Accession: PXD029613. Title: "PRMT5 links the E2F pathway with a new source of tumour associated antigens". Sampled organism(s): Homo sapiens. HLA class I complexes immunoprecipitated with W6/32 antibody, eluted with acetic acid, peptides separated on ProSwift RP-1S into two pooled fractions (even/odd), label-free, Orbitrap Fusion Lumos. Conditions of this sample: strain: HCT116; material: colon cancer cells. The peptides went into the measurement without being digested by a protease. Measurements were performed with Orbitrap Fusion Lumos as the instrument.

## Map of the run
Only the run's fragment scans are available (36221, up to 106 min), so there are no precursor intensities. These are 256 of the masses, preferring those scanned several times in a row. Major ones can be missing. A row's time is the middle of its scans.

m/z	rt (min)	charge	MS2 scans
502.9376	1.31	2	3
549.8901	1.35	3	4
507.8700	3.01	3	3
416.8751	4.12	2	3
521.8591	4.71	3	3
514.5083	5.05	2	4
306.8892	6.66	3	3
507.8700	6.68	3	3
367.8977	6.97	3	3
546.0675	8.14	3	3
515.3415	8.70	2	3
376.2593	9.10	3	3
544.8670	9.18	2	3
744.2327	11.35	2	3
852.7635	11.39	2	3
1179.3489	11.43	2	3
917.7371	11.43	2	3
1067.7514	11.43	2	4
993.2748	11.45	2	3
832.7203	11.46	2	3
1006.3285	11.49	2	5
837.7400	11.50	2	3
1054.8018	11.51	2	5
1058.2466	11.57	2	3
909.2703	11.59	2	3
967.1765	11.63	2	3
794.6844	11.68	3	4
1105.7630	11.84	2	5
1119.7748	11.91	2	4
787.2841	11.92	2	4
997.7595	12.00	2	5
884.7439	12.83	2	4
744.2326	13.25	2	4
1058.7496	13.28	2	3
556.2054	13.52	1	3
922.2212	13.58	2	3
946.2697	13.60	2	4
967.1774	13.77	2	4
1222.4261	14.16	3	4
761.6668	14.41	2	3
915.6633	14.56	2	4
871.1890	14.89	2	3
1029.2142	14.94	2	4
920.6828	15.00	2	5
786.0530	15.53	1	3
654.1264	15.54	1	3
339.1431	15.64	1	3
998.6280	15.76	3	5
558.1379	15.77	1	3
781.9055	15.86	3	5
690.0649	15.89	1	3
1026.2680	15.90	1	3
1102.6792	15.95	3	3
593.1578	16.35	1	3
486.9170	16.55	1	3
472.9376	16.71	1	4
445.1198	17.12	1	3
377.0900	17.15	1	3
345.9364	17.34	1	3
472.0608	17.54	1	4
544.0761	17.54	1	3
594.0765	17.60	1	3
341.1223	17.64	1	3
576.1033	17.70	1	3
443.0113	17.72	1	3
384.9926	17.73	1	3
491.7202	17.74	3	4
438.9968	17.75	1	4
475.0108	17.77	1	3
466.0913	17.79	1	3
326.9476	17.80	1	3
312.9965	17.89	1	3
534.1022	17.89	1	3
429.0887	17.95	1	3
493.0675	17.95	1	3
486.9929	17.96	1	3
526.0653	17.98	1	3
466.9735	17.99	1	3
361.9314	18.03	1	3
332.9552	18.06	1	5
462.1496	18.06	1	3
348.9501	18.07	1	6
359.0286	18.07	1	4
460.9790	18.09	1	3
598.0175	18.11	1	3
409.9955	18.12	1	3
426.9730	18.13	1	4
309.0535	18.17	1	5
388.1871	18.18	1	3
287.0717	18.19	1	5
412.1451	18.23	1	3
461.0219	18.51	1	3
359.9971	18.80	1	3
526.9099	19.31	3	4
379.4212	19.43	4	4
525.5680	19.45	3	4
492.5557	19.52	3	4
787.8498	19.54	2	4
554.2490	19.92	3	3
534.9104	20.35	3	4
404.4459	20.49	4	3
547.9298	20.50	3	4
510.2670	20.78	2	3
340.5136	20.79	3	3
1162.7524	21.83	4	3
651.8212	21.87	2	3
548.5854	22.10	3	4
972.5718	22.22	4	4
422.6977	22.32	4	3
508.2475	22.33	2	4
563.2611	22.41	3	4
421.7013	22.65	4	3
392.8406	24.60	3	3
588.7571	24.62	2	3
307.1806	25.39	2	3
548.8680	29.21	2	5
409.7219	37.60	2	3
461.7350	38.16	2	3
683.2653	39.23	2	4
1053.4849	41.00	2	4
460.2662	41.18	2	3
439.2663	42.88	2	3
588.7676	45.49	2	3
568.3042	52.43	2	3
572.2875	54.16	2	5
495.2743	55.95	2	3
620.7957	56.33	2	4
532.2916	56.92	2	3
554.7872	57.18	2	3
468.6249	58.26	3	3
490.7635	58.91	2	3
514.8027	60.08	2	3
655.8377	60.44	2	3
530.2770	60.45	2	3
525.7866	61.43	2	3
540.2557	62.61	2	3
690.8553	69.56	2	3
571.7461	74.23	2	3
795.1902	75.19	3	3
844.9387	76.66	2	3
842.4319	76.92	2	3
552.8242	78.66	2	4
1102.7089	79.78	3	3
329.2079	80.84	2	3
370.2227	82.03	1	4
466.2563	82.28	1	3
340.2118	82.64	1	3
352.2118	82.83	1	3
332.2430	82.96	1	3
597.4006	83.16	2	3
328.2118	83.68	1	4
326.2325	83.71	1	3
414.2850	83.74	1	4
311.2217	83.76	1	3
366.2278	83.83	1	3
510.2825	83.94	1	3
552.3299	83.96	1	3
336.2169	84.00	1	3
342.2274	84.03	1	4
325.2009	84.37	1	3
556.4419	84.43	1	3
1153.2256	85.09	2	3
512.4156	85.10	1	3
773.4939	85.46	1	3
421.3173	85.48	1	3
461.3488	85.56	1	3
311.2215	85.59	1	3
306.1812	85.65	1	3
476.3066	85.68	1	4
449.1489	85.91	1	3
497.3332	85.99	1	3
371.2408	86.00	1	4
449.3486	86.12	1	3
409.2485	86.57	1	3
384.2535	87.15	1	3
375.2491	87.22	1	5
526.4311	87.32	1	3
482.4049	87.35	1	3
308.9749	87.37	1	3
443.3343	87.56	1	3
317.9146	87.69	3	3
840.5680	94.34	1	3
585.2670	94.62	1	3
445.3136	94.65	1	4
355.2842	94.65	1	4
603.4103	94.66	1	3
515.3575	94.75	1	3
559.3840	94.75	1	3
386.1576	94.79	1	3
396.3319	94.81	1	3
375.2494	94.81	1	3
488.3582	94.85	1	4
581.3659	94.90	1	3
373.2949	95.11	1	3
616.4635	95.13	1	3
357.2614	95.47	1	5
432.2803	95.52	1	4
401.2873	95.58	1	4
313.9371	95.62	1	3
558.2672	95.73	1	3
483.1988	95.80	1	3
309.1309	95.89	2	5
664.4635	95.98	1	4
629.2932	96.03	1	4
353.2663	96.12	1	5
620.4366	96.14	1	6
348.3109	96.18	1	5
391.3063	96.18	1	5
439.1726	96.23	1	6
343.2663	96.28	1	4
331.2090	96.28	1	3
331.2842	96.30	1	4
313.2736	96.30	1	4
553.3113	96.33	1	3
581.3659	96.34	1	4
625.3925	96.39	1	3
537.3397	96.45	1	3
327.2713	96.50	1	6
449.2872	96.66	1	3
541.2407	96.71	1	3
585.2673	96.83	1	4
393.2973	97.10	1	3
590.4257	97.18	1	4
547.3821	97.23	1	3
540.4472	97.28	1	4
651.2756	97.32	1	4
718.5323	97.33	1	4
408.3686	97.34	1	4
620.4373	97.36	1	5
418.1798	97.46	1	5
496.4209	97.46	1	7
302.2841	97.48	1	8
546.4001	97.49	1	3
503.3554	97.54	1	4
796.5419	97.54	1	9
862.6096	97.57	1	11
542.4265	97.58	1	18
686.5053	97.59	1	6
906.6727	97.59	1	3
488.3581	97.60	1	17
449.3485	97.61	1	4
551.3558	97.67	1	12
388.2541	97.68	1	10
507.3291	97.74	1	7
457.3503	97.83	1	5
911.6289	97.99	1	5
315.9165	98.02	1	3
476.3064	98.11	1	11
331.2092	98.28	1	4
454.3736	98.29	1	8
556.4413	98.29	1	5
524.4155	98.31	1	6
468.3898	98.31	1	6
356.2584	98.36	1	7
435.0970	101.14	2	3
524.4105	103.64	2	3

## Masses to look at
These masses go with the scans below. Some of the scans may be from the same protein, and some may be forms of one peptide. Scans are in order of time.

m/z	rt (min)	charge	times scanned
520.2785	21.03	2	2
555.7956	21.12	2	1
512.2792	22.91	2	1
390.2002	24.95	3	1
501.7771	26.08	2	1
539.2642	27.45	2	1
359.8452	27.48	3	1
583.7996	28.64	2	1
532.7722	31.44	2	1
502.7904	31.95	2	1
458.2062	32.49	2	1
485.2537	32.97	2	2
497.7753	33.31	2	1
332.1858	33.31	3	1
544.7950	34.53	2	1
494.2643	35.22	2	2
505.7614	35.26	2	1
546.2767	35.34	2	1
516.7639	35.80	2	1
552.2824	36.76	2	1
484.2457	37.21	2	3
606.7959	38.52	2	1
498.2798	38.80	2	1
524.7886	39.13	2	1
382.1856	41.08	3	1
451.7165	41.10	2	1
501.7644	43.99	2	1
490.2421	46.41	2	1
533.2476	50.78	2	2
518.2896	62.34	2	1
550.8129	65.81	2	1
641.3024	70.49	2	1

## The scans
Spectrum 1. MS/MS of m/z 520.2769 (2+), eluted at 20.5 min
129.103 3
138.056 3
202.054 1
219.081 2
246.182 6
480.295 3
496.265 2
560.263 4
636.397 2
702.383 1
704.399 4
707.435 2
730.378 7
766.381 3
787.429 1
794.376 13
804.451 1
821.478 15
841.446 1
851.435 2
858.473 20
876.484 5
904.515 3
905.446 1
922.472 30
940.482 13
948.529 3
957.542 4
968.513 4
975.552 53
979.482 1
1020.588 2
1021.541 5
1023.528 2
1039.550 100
Leading candidate: AM[Oxidation]NARPHKV (99%)
Source protein: Heterogeneous nuclear ribonucleoprotein A1 (HNRNPA1, P09651) (or a close relative)
Assigned peaks:
m/z 1039.550: precursor
m/z 922.472: b8
m/z 858.473: b8-CH4SO
m/z 821.478: y7
m/z 794.376: b7
m/z 730.378: b7-CH4SO
m/z 246.182: y2
m/z 968.513: y8
m/z 560.263: b5
m/z 904.515: y8-CH4SO
m/z 766.381: a7
m/z 480.295: y4
m/z 707.435: y6
m/z 219.081: b2
m/z 636.397: y5
m/z 496.265: b5-CH4SO
m/z 905.446: b8-NH3
m/z 804.451: y7-NH3

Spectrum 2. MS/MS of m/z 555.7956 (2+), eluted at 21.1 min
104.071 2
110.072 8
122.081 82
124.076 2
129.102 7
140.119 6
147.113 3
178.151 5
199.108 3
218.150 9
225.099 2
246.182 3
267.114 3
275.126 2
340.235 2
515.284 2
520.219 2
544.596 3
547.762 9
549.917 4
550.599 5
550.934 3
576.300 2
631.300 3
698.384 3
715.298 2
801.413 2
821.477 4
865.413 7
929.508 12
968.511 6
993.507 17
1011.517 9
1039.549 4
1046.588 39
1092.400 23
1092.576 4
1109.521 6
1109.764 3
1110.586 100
Relative to scan 1, this peptide measures about 71.04 Da heavier. The peaks in common include that scan's y2, y7 and y8. Shifted by that mass: scan 1's b5 to 631.300 (b6 here), b7 to 865.413 (b8 here), b8 to 993.507 (b9 here).
Leading candidate: AAM[Oxidation]NARPHKV (90%)
Source protein: Heterogeneous nuclear ribonucleoprotein A1 (HNRNPA1, P09651) (or a close relative)
Assigned peaks:
m/z 1110.586: precursor
m/z 993.507: b9
m/z 929.508: b9-CH4SO
m/z 110.072: H immonium
m/z 865.413: b8
m/z 968.511: y8
m/z 1039.549: y9
m/z 821.477: y7
m/z 631.300: b6
m/z 246.182: y2
m/z 801.413: b8-CH4SO

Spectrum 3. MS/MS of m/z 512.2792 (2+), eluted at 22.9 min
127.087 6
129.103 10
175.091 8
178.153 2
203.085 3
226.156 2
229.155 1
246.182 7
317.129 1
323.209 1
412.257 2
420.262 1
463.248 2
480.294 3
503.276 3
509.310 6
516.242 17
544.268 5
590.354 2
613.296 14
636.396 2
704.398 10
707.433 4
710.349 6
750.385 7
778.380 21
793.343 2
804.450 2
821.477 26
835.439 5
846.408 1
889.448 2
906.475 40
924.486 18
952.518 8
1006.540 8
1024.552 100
Against scan 1, this peptide measures about 16.00 Da lighter. The peaks in common include scan 1's y2, y4, y5, y6 and y7. Moved by the same mass: scan 1's b2 to 203.085, b5 to 544.268, b7 to 778.380, b8 to 906.475, y8 to 952.518.
Leading candidate: AMNARPHKV (99%)
Source protein: Heterogeneous nuclear ribonucleoprotein A1 (HNRNPA1, P09651) (or a close relative)
Assigned peaks:
m/z 906.475: b8
m/z 821.477: y7
m/z 778.380: b7
m/z 952.518: y8
m/z 175.091: a2
m/z 246.182: y2
m/z 750.385: a7
m/z 544.268: b5
m/z 707.433: y6
m/z 203.085: b2
m/z 503.276: precursor-H2O(2+)
m/z 480.294: y4
m/z 889.448: b8-NH3
m/z 804.450: y7-NH3
m/z 636.396: y5
m/z 317.129: b3
m/z 229.155: y2-NH3
Looks chimeric with: RETEPPPKA [z=2] - y4 412.257, y5 509.310, b4 516.242, b5 613.296, b6 710.349

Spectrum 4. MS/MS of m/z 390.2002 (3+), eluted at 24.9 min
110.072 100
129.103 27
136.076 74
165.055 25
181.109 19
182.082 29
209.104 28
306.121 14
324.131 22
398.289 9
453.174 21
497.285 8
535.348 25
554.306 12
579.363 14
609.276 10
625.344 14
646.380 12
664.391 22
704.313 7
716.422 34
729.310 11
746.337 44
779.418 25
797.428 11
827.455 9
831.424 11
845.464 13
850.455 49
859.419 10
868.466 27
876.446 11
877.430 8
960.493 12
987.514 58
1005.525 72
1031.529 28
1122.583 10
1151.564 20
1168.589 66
Leading candidate: HADEHRLKY (99%)
Source protein: Ectonucleoside triphosphate diphosphohydrolase 7 (ENTPD7, Q9NQZ7)
Assigned peaks:
m/z 110.072: H immonium
m/z 136.076: Y immonium
m/z 1168.589: precursor
m/z 987.514: b8
m/z 746.337: b6
m/z 716.422: y5
m/z 182.082: y1
m/z 1031.529: y8
m/z 209.104: b2
m/z 535.348: internal-HRLK
m/z 324.131: b3
m/z 453.174: b4
m/z 181.109: a2
m/z 306.121: b3-H2O
m/z 579.363: y4
m/z 845.464: y6
m/z 960.493: y7
m/z 729.310: b6-NH3
m/z 831.424: a7
m/z 859.419: b7
m/z 827.455: y6-H2O
m/z 398.289: internal-RLK

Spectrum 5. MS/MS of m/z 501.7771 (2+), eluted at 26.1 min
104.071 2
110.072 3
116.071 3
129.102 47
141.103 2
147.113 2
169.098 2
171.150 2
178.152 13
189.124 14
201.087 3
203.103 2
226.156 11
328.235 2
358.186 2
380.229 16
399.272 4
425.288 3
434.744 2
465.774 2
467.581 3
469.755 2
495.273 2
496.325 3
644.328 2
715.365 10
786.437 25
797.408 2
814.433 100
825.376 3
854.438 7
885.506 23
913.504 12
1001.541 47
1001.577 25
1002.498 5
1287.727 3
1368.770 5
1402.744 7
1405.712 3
Leading candidate: KEKEEAVVA (98%)
Source protein: RNA-binding protein 42 (RBM42, Q9BTD8)
Assigned peaks:
m/z 814.433: b7
m/z 786.437: a7
m/z 885.506: a8
m/z 189.124: y2
m/z 913.504: b8
m/z 715.365: b6
m/z 358.186: b6(2+)
m/z 797.408: b7-NH3
m/z 644.328: b5

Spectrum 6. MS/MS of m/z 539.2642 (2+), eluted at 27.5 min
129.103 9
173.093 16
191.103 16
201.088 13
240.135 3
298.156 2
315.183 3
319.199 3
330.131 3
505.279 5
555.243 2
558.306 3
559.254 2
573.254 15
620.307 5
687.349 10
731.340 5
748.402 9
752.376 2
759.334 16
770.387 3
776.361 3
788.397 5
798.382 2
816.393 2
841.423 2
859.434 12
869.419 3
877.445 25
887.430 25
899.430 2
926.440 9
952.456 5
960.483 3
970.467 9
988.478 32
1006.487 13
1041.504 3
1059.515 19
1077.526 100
Leading candidate: AEEKDWKTA (99%)
Source protein: 26S proteasome non-ATPase regulatory subunit 11 (PSMD11, O00231)
Assigned peaks:
m/z 1077.526: precursor
m/z 988.478: b8
m/z 877.445: y7
m/z 887.430: b7
m/z 191.103: y2
m/z 759.334: b6
m/z 173.093: a2
m/z 573.254: b5
m/z 1006.487: y8
m/z 201.088: b2
m/z 859.434: y7-H2O
m/z 748.402: y6
m/z 970.467: b8-H2O
m/z 505.279: y4
m/z 731.340: a6
m/z 620.307: y5
m/z 960.483: a8
m/z 315.183: internal-WK
m/z 319.199: y3
m/z 558.306: internal-KDWK
m/z 869.419: b7-H2O
m/z 330.131: b3
m/z 555.243: b5-H2O
m/z 559.254: internal-EKDW

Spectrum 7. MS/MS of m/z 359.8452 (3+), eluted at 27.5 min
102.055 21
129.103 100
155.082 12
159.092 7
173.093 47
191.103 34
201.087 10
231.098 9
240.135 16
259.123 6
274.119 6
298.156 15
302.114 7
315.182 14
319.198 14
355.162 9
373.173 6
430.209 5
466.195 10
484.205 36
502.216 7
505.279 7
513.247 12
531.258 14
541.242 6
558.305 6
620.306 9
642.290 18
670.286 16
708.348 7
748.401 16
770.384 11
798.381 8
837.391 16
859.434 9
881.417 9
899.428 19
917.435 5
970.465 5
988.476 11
The same neutral mass as scan 6, at another charge and at about the same time. Shared peaks include that scan's b2, b8, y2, y3, y4, y5 and y6.
Leading candidate: AEEKDWKTA (99%)
Source protein: 26S proteasome non-ATPase regulatory subunit 11 (PSMD11, O00231)
Assigned peaks:
m/z 173.093: a2
m/z 191.103: y2
m/z 102.055: E immonium
m/z 748.401: y6
m/z 531.258: internal-DWKT
m/z 319.198: y3
m/z 988.476: b8
m/z 201.087: b2
m/z 355.162: internal-EKD-H2O
m/z 620.306: y5
m/z 859.434: y7-H2O
m/z 502.216: internal-EEKD
m/z 159.092: W immonium
m/z 505.279: y4
m/z 558.305: internal-KDWK
m/z 373.173: internal-EKD
m/z 430.209: internal-KDW
m/z 970.465: b8-H2O

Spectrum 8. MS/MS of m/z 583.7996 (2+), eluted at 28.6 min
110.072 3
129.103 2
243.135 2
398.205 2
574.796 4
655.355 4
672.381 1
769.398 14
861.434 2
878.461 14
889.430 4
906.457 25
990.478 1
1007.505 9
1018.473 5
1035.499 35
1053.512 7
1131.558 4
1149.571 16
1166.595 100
Leading candidate: RLQQENHEL (99%)
Source protein: BICD family-like cargo adapter 2 (BICDL2, A1A5D9)
Assigned peaks:
m/z 1166.595: precursor
m/z 1035.499: b8
m/z 906.457: b7
m/z 878.461: a7
m/z 769.398: b6
m/z 1007.505: a8
m/z 1018.473: b8-NH3
m/z 574.796: precursor-H2O(2+)
m/z 889.430: b7-NH3
m/z 655.355: b5
m/z 110.072: H immonium
m/z 243.135: y2-H2O
m/z 398.205: y3

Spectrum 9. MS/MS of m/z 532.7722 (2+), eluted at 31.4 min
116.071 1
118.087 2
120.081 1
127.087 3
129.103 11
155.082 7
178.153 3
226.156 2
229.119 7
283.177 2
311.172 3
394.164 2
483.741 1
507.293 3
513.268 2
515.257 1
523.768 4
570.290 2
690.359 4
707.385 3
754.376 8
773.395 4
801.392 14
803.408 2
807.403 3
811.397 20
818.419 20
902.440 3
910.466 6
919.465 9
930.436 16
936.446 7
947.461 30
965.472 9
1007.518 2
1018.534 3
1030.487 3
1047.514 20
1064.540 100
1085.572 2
Leading candidate: GPVGPSGPPGKD (99%)
Source protein: Collagen alpha-1(III) chain (COL3A1, P02461)
Assigned peaks:
m/z 1064.540: precursor
m/z 811.397: y9
m/z 754.376: y8
m/z 155.082: b2
m/z 910.466: y10
m/z 523.768: precursor-H2O(2+)
m/z 127.087: a2
m/z 311.172: b4
m/z 570.290: y6
m/z 226.156: a3
m/z 513.268: y5
m/z 1007.518: y11
m/z 283.177: a4
m/z 803.408: b10
Looks chimeric with: KEREFQEV [z=2] - y1 118.087, b5 690.359, y6 807.403, b6 818.419, y7 936.446, b7 947.461

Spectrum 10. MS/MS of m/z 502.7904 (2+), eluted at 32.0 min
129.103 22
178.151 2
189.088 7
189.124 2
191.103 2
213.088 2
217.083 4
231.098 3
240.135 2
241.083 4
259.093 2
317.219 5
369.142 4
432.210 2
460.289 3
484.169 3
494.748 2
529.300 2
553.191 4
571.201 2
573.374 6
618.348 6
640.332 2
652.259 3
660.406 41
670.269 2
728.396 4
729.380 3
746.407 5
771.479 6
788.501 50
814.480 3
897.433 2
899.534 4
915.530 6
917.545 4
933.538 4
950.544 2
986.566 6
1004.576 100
Leading candidate: SEKSIRITA (99%)
Source protein: Ran-binding protein 3 (RANBP3, Q9H6Z4)
Assigned peaks:
m/z 1004.576: precursor
m/z 788.501: y7
m/z 660.406: y6
m/z 189.088: a2
m/z 573.374: y5
m/z 771.479: y7-NH3
m/z 915.530: b8
m/z 217.083: b2
m/z 899.534: y8-H2O
m/z 917.545: y8
m/z 460.289: y4
m/z 814.480: b7
m/z 432.210: b4
m/z 191.103: y2

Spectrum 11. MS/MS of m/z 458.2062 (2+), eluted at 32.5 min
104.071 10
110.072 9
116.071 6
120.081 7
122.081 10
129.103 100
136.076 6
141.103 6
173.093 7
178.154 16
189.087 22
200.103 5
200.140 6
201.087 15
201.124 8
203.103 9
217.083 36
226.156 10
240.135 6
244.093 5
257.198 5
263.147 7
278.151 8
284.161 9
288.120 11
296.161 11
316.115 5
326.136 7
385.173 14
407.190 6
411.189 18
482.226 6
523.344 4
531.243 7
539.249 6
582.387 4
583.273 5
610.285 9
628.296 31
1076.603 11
Leading candidate: SAEPPTNEA (98%)
Source protein: Storkhead-box protein 2 (STOX2, Q9P2F5)
Assigned peaks:
m/z 628.296: y6
m/z 201.087: y2-H2O
m/z 385.173: b4
m/z 288.120: b3
m/z 296.161: internal-PPT
m/z 610.285: y6-H2O
m/z 278.151: internal-PPT-H2O
m/z 531.243: y5
m/z 482.226: b5
m/z 539.249: internal-PPTNE
m/z 316.115: y3-NH3
m/z 583.273: b6

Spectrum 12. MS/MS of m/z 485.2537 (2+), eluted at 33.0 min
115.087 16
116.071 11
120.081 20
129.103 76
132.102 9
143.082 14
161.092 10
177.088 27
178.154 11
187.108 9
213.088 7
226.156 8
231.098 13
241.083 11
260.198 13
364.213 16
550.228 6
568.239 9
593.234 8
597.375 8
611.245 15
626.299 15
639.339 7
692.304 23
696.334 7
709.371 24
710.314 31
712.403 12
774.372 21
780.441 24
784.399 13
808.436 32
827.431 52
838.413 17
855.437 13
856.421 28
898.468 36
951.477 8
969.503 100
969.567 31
Leading candidate: AADDHTVKL (99%)
Source protein: Katanin p80 WD40 repeat-containing subunit B1 (KATNB1, Q9BVA0)
Assigned peaks:
m/z 969.503: precursor
m/z 827.431: y7
m/z 898.468: y8
m/z 710.314: b7
m/z 692.304: b7-H2O
m/z 838.413: b8
m/z 115.087: a2
m/z 611.245: b6
m/z 143.082: b2
m/z 260.198: y2
m/z 712.403: y6
m/z 132.102: y1
m/z 593.234: b6-H2O
m/z 597.375: y5

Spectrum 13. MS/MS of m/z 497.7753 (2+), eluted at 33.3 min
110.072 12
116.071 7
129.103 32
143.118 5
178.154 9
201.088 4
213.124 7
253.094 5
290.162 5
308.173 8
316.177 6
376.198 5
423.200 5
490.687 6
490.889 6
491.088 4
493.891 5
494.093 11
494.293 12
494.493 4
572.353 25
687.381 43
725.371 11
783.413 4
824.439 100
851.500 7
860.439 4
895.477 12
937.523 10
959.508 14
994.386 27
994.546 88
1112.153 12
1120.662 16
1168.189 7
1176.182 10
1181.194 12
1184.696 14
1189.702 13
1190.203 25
Leading candidate: GLHDGIQRV (99%)
Source protein: Bifunctional heparan sulfate N-deacetylase/N-sulfotransferase 1 (NDST1, P52848) (or a close relative)
Assigned peaks:
m/z 824.439: y7
m/z 994.546: precursor
m/z 687.381: y6
m/z 572.353: y5
m/z 110.072: H immonium
m/z 937.523: y8
m/z 308.173: b3
m/z 143.118: a2
m/z 423.200: b4
m/z 290.162: b3-H2O
m/z 860.439: b8-NH3

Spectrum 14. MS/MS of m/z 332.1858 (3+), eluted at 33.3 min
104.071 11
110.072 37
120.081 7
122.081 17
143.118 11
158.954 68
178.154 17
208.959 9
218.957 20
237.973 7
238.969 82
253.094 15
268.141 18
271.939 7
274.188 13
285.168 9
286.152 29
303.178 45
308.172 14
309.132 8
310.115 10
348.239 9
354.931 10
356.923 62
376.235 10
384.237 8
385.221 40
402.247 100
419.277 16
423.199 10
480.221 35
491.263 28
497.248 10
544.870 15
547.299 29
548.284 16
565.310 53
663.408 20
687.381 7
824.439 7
Same neutral mass as scan 13, in a different charge state and at about the same time. The peaks in common include scan 13's b3, b4, y6 and y7.
Leading candidate: GLHDGIQRV (99%)
Source protein: Bifunctional heparan sulfate N-deacetylase/N-sulfotransferase 1 (NDST1, P52848) (or a close relative)
Assigned peaks:
m/z 402.247: y3
m/z 385.221: y3-NH3
m/z 110.072: H immonium
m/z 480.221: b5
m/z 308.172: b3
m/z 274.188: y2
m/z 143.118: a2
m/z 423.199: b4
m/z 310.115: internal-HDG
m/z 384.237: y3-H2O
m/z 824.439: y7
m/z 687.381: y6

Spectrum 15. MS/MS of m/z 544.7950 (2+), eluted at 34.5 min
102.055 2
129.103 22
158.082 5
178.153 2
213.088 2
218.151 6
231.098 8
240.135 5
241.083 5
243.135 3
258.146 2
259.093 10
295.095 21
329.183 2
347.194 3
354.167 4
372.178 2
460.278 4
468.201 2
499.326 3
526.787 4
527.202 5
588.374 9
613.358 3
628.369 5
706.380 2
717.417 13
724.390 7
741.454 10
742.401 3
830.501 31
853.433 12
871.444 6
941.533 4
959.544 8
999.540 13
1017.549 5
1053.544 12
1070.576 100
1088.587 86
Leading candidate: EELEKIEKA (99%)
Source protein: U3 small nucleolar RNA-associated protein 14 homolog A (UTP14A, Q9BVJ6)
Assigned peaks:
m/z 1088.587: precursor
m/z 830.501: y7
m/z 999.540: b8
m/z 717.417: y6
m/z 853.433: b7-H2O
m/z 259.093: b2
m/z 588.374: y5
m/z 959.544: y8
m/z 231.098: a2
m/z 724.390: b6-H2O
m/z 871.444: b7
m/z 218.151: y2
m/z 241.083: b2-H2O
m/z 941.533: y8-H2O
m/z 460.278: y4
m/z 354.167: b3-H2O
m/z 499.326: internal-KIEK
m/z 742.401: b6
m/z 347.194: y3
m/z 329.183: y3-H2O
m/z 102.055: a1
m/z 372.178: b3

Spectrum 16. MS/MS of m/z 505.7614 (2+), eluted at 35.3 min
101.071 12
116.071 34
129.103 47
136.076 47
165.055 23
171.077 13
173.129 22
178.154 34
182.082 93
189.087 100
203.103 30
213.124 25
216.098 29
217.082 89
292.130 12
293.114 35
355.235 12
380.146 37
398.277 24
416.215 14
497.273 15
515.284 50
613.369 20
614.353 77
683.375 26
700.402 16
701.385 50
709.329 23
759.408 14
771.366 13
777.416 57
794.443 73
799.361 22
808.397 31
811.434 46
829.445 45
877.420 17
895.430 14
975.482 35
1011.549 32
Leading candidate: SEAKVVSQY (99%)
Source protein: MICOS complex subunit MIC60 (IMMT, Q16891)
Assigned peaks:
m/z 189.087: a2
m/z 182.082: y1
m/z 217.082: b2
m/z 614.353: b6
m/z 794.443: y7
m/z 777.416: y7-NH3
m/z 515.284: b5
m/z 701.385: b7
m/z 136.076: Y immonium
m/z 811.434: b8-H2O
m/z 829.445: b8
m/z 380.146: y3-NH3
m/z 293.114: y2-NH3
m/z 216.098: internal-SQ
m/z 683.375: b7-H2O
m/z 398.277: internal-AKVV
m/z 497.273: b5-H2O
m/z 416.215: b4
m/z 101.071: Q immonium
m/z 292.130: y2-H2O

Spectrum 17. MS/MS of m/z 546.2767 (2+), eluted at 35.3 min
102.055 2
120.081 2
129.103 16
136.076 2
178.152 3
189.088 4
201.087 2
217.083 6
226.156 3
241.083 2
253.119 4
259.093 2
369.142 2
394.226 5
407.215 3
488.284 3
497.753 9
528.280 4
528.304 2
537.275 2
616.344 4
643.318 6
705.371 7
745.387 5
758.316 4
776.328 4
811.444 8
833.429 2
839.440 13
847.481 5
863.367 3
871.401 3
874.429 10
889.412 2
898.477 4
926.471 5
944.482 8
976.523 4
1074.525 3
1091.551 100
Leading candidate: DENRKPVSF (99%)
Source protein: SWI/SNF complex subunit SMARCC1 (SMARCC1, Q92922)
Assigned peaks:
m/z 1091.551: precursor
m/z 839.440: b7
m/z 811.444: a7
m/z 643.318: b5
m/z 217.083: a2
m/z 926.471: b8
m/z 847.481: y7
m/z 253.119: y2
m/z 898.477: a8
m/z 976.523: y8
m/z 120.081: F immonium
m/z 102.055: E immonium
m/z 537.275: precursor-H2O(2+)

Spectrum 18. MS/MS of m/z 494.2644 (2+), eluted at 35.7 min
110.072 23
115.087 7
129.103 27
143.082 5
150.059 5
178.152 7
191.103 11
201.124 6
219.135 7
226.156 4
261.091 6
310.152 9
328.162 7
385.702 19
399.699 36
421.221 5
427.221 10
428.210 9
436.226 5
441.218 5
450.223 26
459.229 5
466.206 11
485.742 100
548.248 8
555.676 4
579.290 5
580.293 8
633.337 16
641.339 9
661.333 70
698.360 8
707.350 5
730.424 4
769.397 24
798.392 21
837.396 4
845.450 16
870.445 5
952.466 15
Leading candidate: AADGRGLQTV (99%)
Source protein: SNW domain-containing protein 1 (SNW1, Q13573)
Assigned peaks:
m/z 769.397: b8
m/z 845.450: y8
m/z 641.339: b7
m/z 219.135: y2
m/z 115.087: a2
m/z 201.124: y2-H2O
m/z 870.445: b9
m/z 143.082: b2
m/z 730.424: y7

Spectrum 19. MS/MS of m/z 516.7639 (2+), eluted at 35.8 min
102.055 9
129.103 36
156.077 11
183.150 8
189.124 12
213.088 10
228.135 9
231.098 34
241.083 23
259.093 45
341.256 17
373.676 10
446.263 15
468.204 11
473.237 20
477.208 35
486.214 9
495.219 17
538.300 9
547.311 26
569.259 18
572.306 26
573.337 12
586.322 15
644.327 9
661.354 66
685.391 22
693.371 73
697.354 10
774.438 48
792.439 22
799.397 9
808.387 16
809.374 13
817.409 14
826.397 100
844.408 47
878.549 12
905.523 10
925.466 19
Leading candidate: EEINTKEVA (99%)
Source protein: One cut domain family member 3 (ONECUT3, O60422) (or a close relative)
Assigned peaks:
m/z 826.397: b7-H2O
m/z 661.354: y6
m/z 774.438: y7
m/z 844.408: b7
m/z 259.093: b2
m/z 231.098: a2
m/z 547.311: y5
m/z 241.083: b2-H2O
m/z 473.237: internal-NTKE
m/z 925.466: b8-H2O
m/z 569.259: b5-H2O
m/z 446.263: y4
m/z 189.124: y2
m/z 697.354: b6-H2O
m/z 102.055: a1
m/z 228.135: internal-IN
m/z 644.327: y6-NH3
Looks chimeric with: KLVPQQLAH [z=2] - y1 156.077, b3 341.256, y6 693.371, y7 792.439, b8 878.549, y8 905.523

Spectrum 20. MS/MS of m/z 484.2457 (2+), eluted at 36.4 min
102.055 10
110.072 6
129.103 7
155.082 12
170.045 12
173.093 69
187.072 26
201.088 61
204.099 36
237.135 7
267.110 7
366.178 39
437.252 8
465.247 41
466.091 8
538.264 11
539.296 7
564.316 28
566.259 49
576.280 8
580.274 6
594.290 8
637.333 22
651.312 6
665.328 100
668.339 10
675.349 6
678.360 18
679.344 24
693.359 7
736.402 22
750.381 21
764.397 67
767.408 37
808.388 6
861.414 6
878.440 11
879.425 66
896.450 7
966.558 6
Leading candidate: AEVEHVVNA (99%)
Source protein: L-xylulose reductase (DCXR, Q7Z4W1)
Assigned peaks:
m/z 665.328: b6
m/z 173.093: a2
m/z 764.397: b7
m/z 879.425: y8-NH3
m/z 201.088: b2
m/z 566.259: b5
m/z 465.247: internal-VEHV
m/z 366.178: internal-VEH
m/z 767.408: y7
m/z 204.099: y2
m/z 187.072: y2-NH3
m/z 637.333: a6
m/z 736.402: a7
m/z 750.381: y7-NH3
m/z 538.264: a5
m/z 878.440: b8
m/z 668.339: y6
m/z 102.055: E immonium
m/z 539.296: y5
m/z 237.135: internal-HV
m/z 267.110: internal-EH
m/z 896.450: y8
m/z 861.414: b8-NH3
m/z 651.312: y6-NH3
m/z 110.072: H immonium

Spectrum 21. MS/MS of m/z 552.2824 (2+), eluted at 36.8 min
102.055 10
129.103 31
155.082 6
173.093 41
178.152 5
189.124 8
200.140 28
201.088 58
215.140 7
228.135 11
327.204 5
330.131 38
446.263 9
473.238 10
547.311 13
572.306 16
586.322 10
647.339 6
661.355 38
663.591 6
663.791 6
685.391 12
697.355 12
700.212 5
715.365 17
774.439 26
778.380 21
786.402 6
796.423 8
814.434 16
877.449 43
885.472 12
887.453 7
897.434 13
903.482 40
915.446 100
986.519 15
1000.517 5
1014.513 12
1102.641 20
Compared with scan 19, the neutral mass is about 71.04 Da heavier. The peaks in common include scan 19's y2, y4, y5, y6 and y7. Shifted by that mass: scan 19's b2 to 330.131 (b3 here), b7 to 915.446 (b8 here).
Leading candidate: AEEINTKEVA (99%)
Source protein: One cut domain family member 3 (ONECUT3, O60422)
Assigned peaks:
m/z 915.446: b8
m/z 201.088: b2
m/z 173.093: a2
m/z 903.482: y8
m/z 661.355: y6
m/z 330.131: b3
m/z 200.140: internal-IN-CO
m/z 774.439: y7
m/z 986.519: a9
m/z 547.311: y5
m/z 897.434: b8-H2O
m/z 1014.513: b9
m/z 885.472: y8-H2O
m/z 228.135: internal-IN
m/z 102.055: E immonium
m/z 473.238: internal-NTKE
m/z 446.263: y4
m/z 189.124: y2
m/z 887.453: a8
m/z 786.402: b7

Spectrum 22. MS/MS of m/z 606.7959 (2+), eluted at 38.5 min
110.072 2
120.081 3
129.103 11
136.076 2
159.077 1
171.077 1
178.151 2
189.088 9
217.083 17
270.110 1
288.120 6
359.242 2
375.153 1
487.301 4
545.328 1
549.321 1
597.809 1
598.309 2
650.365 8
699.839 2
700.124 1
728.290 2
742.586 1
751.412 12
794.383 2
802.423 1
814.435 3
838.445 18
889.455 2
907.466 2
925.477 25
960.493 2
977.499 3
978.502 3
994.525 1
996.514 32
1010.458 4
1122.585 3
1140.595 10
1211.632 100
Leading candidate: SEASSTYQRIA (99%)
Source protein: Transcriptional repressor NF-X1 (NFX1, Q12986)
Assigned peaks:
m/z 996.514: y9
m/z 925.477: y8
m/z 838.445: y7
m/z 217.083: b2
m/z 751.412: y6
m/z 189.088: a2
m/z 650.365: y5
m/z 288.120: b3
m/z 487.301: y4
m/z 1010.458: b9
m/z 978.502: y9-H2O
m/z 359.242: y3
m/z 136.076: Y immonium
m/z 907.466: y8-H2O
m/z 270.110: b3-H2O
m/z 159.077: internal-AS
m/z 375.153: b4

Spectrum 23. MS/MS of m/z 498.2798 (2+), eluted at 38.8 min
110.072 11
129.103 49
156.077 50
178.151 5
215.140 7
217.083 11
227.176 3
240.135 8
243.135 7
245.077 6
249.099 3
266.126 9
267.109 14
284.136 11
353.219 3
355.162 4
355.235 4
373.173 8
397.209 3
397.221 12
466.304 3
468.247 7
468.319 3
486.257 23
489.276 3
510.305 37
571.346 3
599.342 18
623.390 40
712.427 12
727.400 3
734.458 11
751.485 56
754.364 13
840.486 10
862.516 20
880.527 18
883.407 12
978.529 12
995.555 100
Leading candidate: DEKILIQH (99%)
Source protein: BUB3-interacting and GLEBS motif-containing protein ZNF207 (ZNF207, O43670)
Assigned peaks:
m/z 995.555: precursor
m/z 751.485: y6
m/z 156.077: y1
m/z 623.390: y5
m/z 510.305: y4
m/z 486.257: b4
m/z 862.516: y7-H2O
m/z 599.342: b5
m/z 880.527: y7
m/z 267.109: y2-NH3
m/z 397.221: y3
m/z 712.427: b6
m/z 284.136: y2
m/z 734.458: y6-NH3
m/z 217.083: a2
m/z 110.072: H immonium
m/z 840.486: b7
m/z 266.126: y2-H2O
m/z 373.173: b3
m/z 468.247: b4-H2O
m/z 245.077: b2
m/z 355.162: b3-H2O
m/z 355.235: internal-LIQ
m/z 227.176: internal-IL
m/z 571.346: a5
m/z 489.276: precursor-H2O(2+)
m/z 468.319: internal-ILIQ

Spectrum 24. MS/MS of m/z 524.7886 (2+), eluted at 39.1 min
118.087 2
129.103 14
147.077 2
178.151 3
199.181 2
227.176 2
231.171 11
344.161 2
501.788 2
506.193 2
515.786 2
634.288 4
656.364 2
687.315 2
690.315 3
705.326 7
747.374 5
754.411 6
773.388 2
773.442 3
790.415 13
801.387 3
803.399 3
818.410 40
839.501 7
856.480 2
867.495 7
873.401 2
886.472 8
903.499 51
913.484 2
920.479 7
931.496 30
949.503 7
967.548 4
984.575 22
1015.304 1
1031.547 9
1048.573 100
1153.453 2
Leading candidate: KM[Oxidation]DDKALLV (99%)
Source protein: 26S proteasome non-ATPase regulatory subunit 11 (PSMD11, O00231)
Assigned peaks:
m/z 1048.573: precursor
m/z 903.499: a8
m/z 818.410: b7
m/z 931.496: b8
m/z 790.415: a7
m/z 231.171: y2
m/z 867.495: b8-CH4SO
m/z 705.326: b6
m/z 920.479: y8
m/z 754.411: b7-CH4SO
m/z 634.288: b5
m/z 773.442: y7
m/z 801.387: b7-NH3
m/z 506.193: b4
m/z 856.480: y8-CH4SO
m/z 913.484: b8-H2O
m/z 687.315: b6-H2O
m/z 515.786: precursor-H2O(2+)
m/z 344.161: b6-H2O(2+)
m/z 118.087: y1

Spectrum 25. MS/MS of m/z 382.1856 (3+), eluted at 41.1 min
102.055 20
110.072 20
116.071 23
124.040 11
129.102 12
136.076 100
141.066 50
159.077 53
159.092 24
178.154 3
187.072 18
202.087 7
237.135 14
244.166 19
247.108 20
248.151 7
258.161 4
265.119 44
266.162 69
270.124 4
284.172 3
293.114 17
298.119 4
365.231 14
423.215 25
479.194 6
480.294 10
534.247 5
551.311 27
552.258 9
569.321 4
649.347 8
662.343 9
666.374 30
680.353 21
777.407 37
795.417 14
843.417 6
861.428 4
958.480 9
Leading candidate: GEYEWVHKP (99%)
Source protein: Ribosome production factor 1 (RPF1, Q9H9Y2)
Assigned peaks:
m/z 136.076: Y immonium
m/z 266.162: internal-HK
m/z 159.077: a2
m/z 265.119: internal-EY-CO
m/z 777.407: y6-H2O
m/z 666.374: y5
m/z 551.311: internal-WVHK
m/z 423.215: internal-WVH
m/z 159.092: W immonium
m/z 116.071: y1
m/z 110.072: H immonium
m/z 102.055: E immonium
m/z 244.166: y2
m/z 187.072: b2
m/z 293.114: internal-EY
m/z 237.135: internal-VH
m/z 795.417: y6
m/z 365.231: internal-VHK
m/z 480.294: y4
m/z 958.480: y7
m/z 552.258: internal-EWVH
m/z 649.347: y5-NH3
m/z 479.194: internal-YEW

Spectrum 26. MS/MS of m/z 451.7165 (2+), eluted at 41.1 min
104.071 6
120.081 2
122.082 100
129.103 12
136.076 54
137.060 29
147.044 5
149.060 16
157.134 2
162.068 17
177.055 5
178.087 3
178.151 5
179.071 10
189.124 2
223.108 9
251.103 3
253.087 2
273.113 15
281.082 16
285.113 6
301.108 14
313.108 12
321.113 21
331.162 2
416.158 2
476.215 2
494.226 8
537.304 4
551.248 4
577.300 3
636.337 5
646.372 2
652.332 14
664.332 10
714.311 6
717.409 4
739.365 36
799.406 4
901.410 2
Leading candidate: YSDKYGLG (99%)
Source protein: Serine/threonine-protein kinase PLK1 (PLK1, P53350)
Assigned peaks:
m/z 136.076: Y immonium
m/z 739.365: y7
m/z 652.332: y6
m/z 223.108: a2
m/z 494.226: b4
m/z 714.311: b6
m/z 537.304: y5
m/z 251.103: b2
m/z 331.162: internal-SDK
m/z 476.215: b4-H2O
m/z 189.124: y2

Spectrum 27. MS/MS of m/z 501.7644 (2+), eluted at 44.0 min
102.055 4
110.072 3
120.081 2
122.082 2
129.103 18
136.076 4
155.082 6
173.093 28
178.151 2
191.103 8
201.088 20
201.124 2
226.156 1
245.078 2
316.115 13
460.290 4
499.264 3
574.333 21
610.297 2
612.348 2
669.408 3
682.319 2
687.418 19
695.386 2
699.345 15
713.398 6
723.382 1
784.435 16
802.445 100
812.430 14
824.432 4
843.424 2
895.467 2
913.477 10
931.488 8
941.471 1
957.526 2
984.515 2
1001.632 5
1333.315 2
Leading candidate: AEDLNRLTA (99%)
Source protein: MAU2 chromatid cohesion factor homolog (MAU2, Q9Y6X3)
Assigned peaks:
m/z 802.445: y7
m/z 173.093: a2
m/z 574.333: y5
m/z 201.088: b2
m/z 687.418: y6
m/z 784.435: y7-H2O
m/z 699.345: b6
m/z 812.430: b7
m/z 316.115: b3
m/z 913.477: b8
m/z 931.488: y8
m/z 191.103: y2
m/z 102.055: E immonium
m/z 460.290: y4
m/z 499.264: internal-DLNR
m/z 669.408: y6-H2O
m/z 895.467: b8-H2O
m/z 682.319: b6-NH3
m/z 245.078: internal-ED

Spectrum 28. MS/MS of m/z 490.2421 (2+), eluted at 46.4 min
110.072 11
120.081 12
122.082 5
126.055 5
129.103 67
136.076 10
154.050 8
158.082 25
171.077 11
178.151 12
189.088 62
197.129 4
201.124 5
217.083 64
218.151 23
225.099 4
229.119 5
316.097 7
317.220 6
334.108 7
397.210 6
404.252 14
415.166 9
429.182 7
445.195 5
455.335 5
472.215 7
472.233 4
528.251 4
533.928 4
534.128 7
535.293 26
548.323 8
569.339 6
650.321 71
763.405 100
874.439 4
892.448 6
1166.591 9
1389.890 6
Leading candidate: SEIDMSVKA (99%)
Source protein: Sodium-dependent phosphate transporter 1 (SLC20A1, Q8WUM9)
Assigned peaks:
m/z 763.405: y7
m/z 650.321: y6
m/z 217.083: b2
m/z 189.088: a2
m/z 535.293: y5
m/z 218.151: y2
m/z 404.252: y4
m/z 316.097: internal-DMS-H2O
m/z 334.108: internal-DMS
m/z 317.220: y3
m/z 892.448: y8
m/z 229.119: internal-ID
m/z 445.195: b4
m/z 201.124: y2-NH3
m/z 874.439: y8-H2O

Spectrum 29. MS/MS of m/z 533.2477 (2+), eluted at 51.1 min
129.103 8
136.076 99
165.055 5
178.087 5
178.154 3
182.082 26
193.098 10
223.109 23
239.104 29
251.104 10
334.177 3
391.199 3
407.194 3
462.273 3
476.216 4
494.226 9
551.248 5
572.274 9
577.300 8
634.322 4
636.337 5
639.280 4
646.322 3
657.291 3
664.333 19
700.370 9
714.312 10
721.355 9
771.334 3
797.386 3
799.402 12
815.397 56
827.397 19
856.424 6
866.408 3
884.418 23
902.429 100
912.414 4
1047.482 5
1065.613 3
Against scan 26, this peptide measures about 163.06 Da heavier. The peaks in common include that scan's b2, b4 and b6. Shifted by that mass: that scan's y5 to 700.370 (y6 here), y6 to 815.397 (y7 here), y7 to 902.429 (y8 here).
Leading candidate: YSDKYGLGY (99%)
Source protein: Serine/threonine-protein kinase PLK1 (PLK1, P53350)
Assigned peaks:
m/z 902.429: y8
m/z 136.076: Y immonium
m/z 815.397: y7
m/z 239.104: y2
m/z 182.082: y1
m/z 884.418: b8
m/z 223.109: a2
m/z 827.397: b7
m/z 799.402: a7
m/z 251.104: b2
m/z 714.312: b6
m/z 700.370: y6
m/z 572.274: y5
m/z 494.226: b4
m/z 856.424: a8
m/z 639.280: b5-H2O
m/z 476.216: b4-H2O
m/z 657.291: b5
m/z 462.273: internal-KYGL
m/z 391.199: y4-H2O
m/z 866.408: b8-H2O
m/z 797.386: y7-H2O
m/z 334.177: y3-H2O
m/z 407.194: internal-DKY

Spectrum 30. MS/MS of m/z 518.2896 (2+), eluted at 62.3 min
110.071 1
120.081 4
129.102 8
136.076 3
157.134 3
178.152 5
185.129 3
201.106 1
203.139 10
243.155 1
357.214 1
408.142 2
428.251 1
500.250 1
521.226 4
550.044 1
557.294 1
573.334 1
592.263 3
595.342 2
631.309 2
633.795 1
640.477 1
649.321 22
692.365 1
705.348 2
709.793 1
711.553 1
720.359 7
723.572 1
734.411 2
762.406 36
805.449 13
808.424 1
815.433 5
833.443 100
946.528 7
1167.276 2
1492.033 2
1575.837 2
Leading candidate: KLDEYIAIA (99%)
Source protein: REST corepressor 1 (RCOR1, Q9UKL0) (or a close relative)
Assigned peaks:
m/z 833.443: b7
m/z 762.406: b6
m/z 649.321: b5
m/z 805.449: a7
m/z 203.139: y2
m/z 946.528: b8
m/z 815.433: b7-H2O
m/z 521.226: internal-LDEY
m/z 185.129: y2-H2O
m/z 136.076: Y immonium
m/z 631.309: b5-H2O
m/z 734.411: a6
m/z 408.142: internal-DEY
m/z 357.214: b3

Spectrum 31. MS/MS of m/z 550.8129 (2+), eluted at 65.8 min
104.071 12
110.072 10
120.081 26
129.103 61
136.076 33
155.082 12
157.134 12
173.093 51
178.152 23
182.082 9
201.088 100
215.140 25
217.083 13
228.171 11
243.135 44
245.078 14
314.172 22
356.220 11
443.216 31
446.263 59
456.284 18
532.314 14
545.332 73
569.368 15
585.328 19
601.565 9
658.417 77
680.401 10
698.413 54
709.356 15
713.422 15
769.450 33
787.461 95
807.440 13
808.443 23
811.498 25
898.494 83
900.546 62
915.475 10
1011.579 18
Leading candidate: AEIEIVKDLA (99%)
Source protein: Prolyl 4-hydroxylase subunit alpha-1 (P4HA1, P13674)
Assigned peaks:
m/z 201.088: b2
m/z 787.461: y7
m/z 898.494: b8
m/z 658.417: y6
m/z 545.332: y5
m/z 900.546: y8
m/z 446.263: y4
m/z 173.093: a2
m/z 243.135: internal-EI
m/z 769.450: y7-H2O
m/z 443.216: b4
m/z 215.140: internal-EI-CO
m/z 314.172: b3
m/z 456.284: internal-IVKD
m/z 1011.579: b9
m/z 356.220: internal-IEI
m/z 228.171: internal-VK

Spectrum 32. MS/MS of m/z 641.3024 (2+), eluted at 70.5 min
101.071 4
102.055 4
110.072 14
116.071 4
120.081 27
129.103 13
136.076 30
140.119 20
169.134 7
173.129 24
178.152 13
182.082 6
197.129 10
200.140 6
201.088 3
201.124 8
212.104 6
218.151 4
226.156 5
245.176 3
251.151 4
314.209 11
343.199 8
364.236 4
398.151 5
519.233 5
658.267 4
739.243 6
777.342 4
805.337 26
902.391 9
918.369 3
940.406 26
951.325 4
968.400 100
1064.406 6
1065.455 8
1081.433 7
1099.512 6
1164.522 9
Leading candidate: MEHPYFYPVV (99%)
Source protein: Casein kinase II subunit alpha' (CSNK2A2, P19784)
Assigned peaks:
m/z 968.400: b7
m/z 136.076: Y immonium
m/z 120.081: F immonium
m/z 805.337: b6
m/z 940.406: a7
m/z 110.072: H immonium
m/z 314.209: y3
m/z 197.129: internal-PV
m/z 1164.522: b9
m/z 1065.455: b8
m/z 169.134: internal-PV-CO
m/z 398.151: b3
m/z 658.267: b5
m/z 777.342: a6
m/z 102.055: E immonium

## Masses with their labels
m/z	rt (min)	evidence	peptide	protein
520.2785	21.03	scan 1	AM[Oxidation]NARPHKV	HNRNPA1 (or a close relative)
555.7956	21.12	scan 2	AAM[Oxidation]NARPHKV	HNRNPA1 (or a close relative)
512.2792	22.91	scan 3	AMNARPHKV	HNRNPA1 (or a close relative)
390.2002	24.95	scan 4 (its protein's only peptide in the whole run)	HADEHRLKY	ENTPD7 (rests on one peptide)
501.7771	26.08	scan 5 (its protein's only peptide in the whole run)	KEKEEAVVA	RBM42 (rests on one peptide)
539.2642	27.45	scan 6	AEEKDWKTA	PSMD11
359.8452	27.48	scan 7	AEEKDWKTA	PSMD11
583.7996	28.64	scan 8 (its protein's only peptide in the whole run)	RLQQENHEL	BICDL2 (rests on one peptide)
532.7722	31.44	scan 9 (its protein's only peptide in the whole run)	GPVGPSGPPGKD	COL3A1 (rests on one peptide)
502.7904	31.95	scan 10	SEKSIRITA	RANBP3
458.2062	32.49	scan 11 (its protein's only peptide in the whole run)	SAEPPTNEA	STOX2 (rests on one peptide)
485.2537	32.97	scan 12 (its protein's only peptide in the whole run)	AADDHTVKL	KATNB1 (rests on one peptide)
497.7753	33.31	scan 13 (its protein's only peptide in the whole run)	GLHDGIQRV	NDST1 (or a close relative) (rests on one peptide)
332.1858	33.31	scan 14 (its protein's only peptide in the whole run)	GLHDGIQRV	NDST1 (or a close relative) (rests on one peptide)
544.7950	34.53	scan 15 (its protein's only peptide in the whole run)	EELEKIEKA	UTP14A (rests on one peptide)
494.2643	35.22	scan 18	AADGRGLQTV	SNW1
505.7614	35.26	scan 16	SEAKVVSQY	IMMT
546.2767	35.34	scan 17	DENRKPVSF	SMARCC1
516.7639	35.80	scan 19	EEINTKEVA	ONECUT3 (or a close relative)
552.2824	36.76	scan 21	AEEINTKEVA	ONECUT3
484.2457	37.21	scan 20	AEVEHVVNA	DCXR
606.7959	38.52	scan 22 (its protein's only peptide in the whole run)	SEASSTYQRIA	NFX1 (rests on one peptide)
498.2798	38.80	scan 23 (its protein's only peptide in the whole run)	DEKILIQH	ZNF207 (rests on one peptide)
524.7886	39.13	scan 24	KM[Oxidation]DDKALLV	PSMD11
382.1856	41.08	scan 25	GEYEWVHKP	RPF1
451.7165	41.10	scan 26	YSDKYGLG	PLK1
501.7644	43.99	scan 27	AEDLNRLTA	MAU2
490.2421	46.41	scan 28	SEIDMSVKA	SLC20A1
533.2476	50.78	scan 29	YSDKYGLGY	PLK1
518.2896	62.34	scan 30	KLDEYIAIA	RCOR1 (or a close relative)
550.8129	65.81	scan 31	AEIEIVKDLA	P4HA1
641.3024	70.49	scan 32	MEHPYFYPVV	CSNK2A2

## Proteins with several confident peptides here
- Scans 1, 2 and 3: 2 peptides of Heterogeneous nuclear ribonucleoprotein A1 (HNRNPA1, P09651). These scans cover residues 70-79 of its 372 residues. Each could also come from a close relative.
- Scans 6, 7 and 24: 2 peptides of 26S proteasome non-ATPase regulatory subunit 11 (PSMD11, O00231). These scans cover residues 159-167 and 220-228 of its 422 residues.
- Scans 19 and 21: 2 peptides of One cut domain family member 3 (ONECUT3, O60422). These scans cover residues 318-327 of its 494 residues. 1 of the peptides could also come from a close relative.
- Scans 26 and 29: 2 peptides of Serine/threonine-protein kinase PLK1 (PLK1, P53350). These scans cover residues 417-425 of its 603 residues.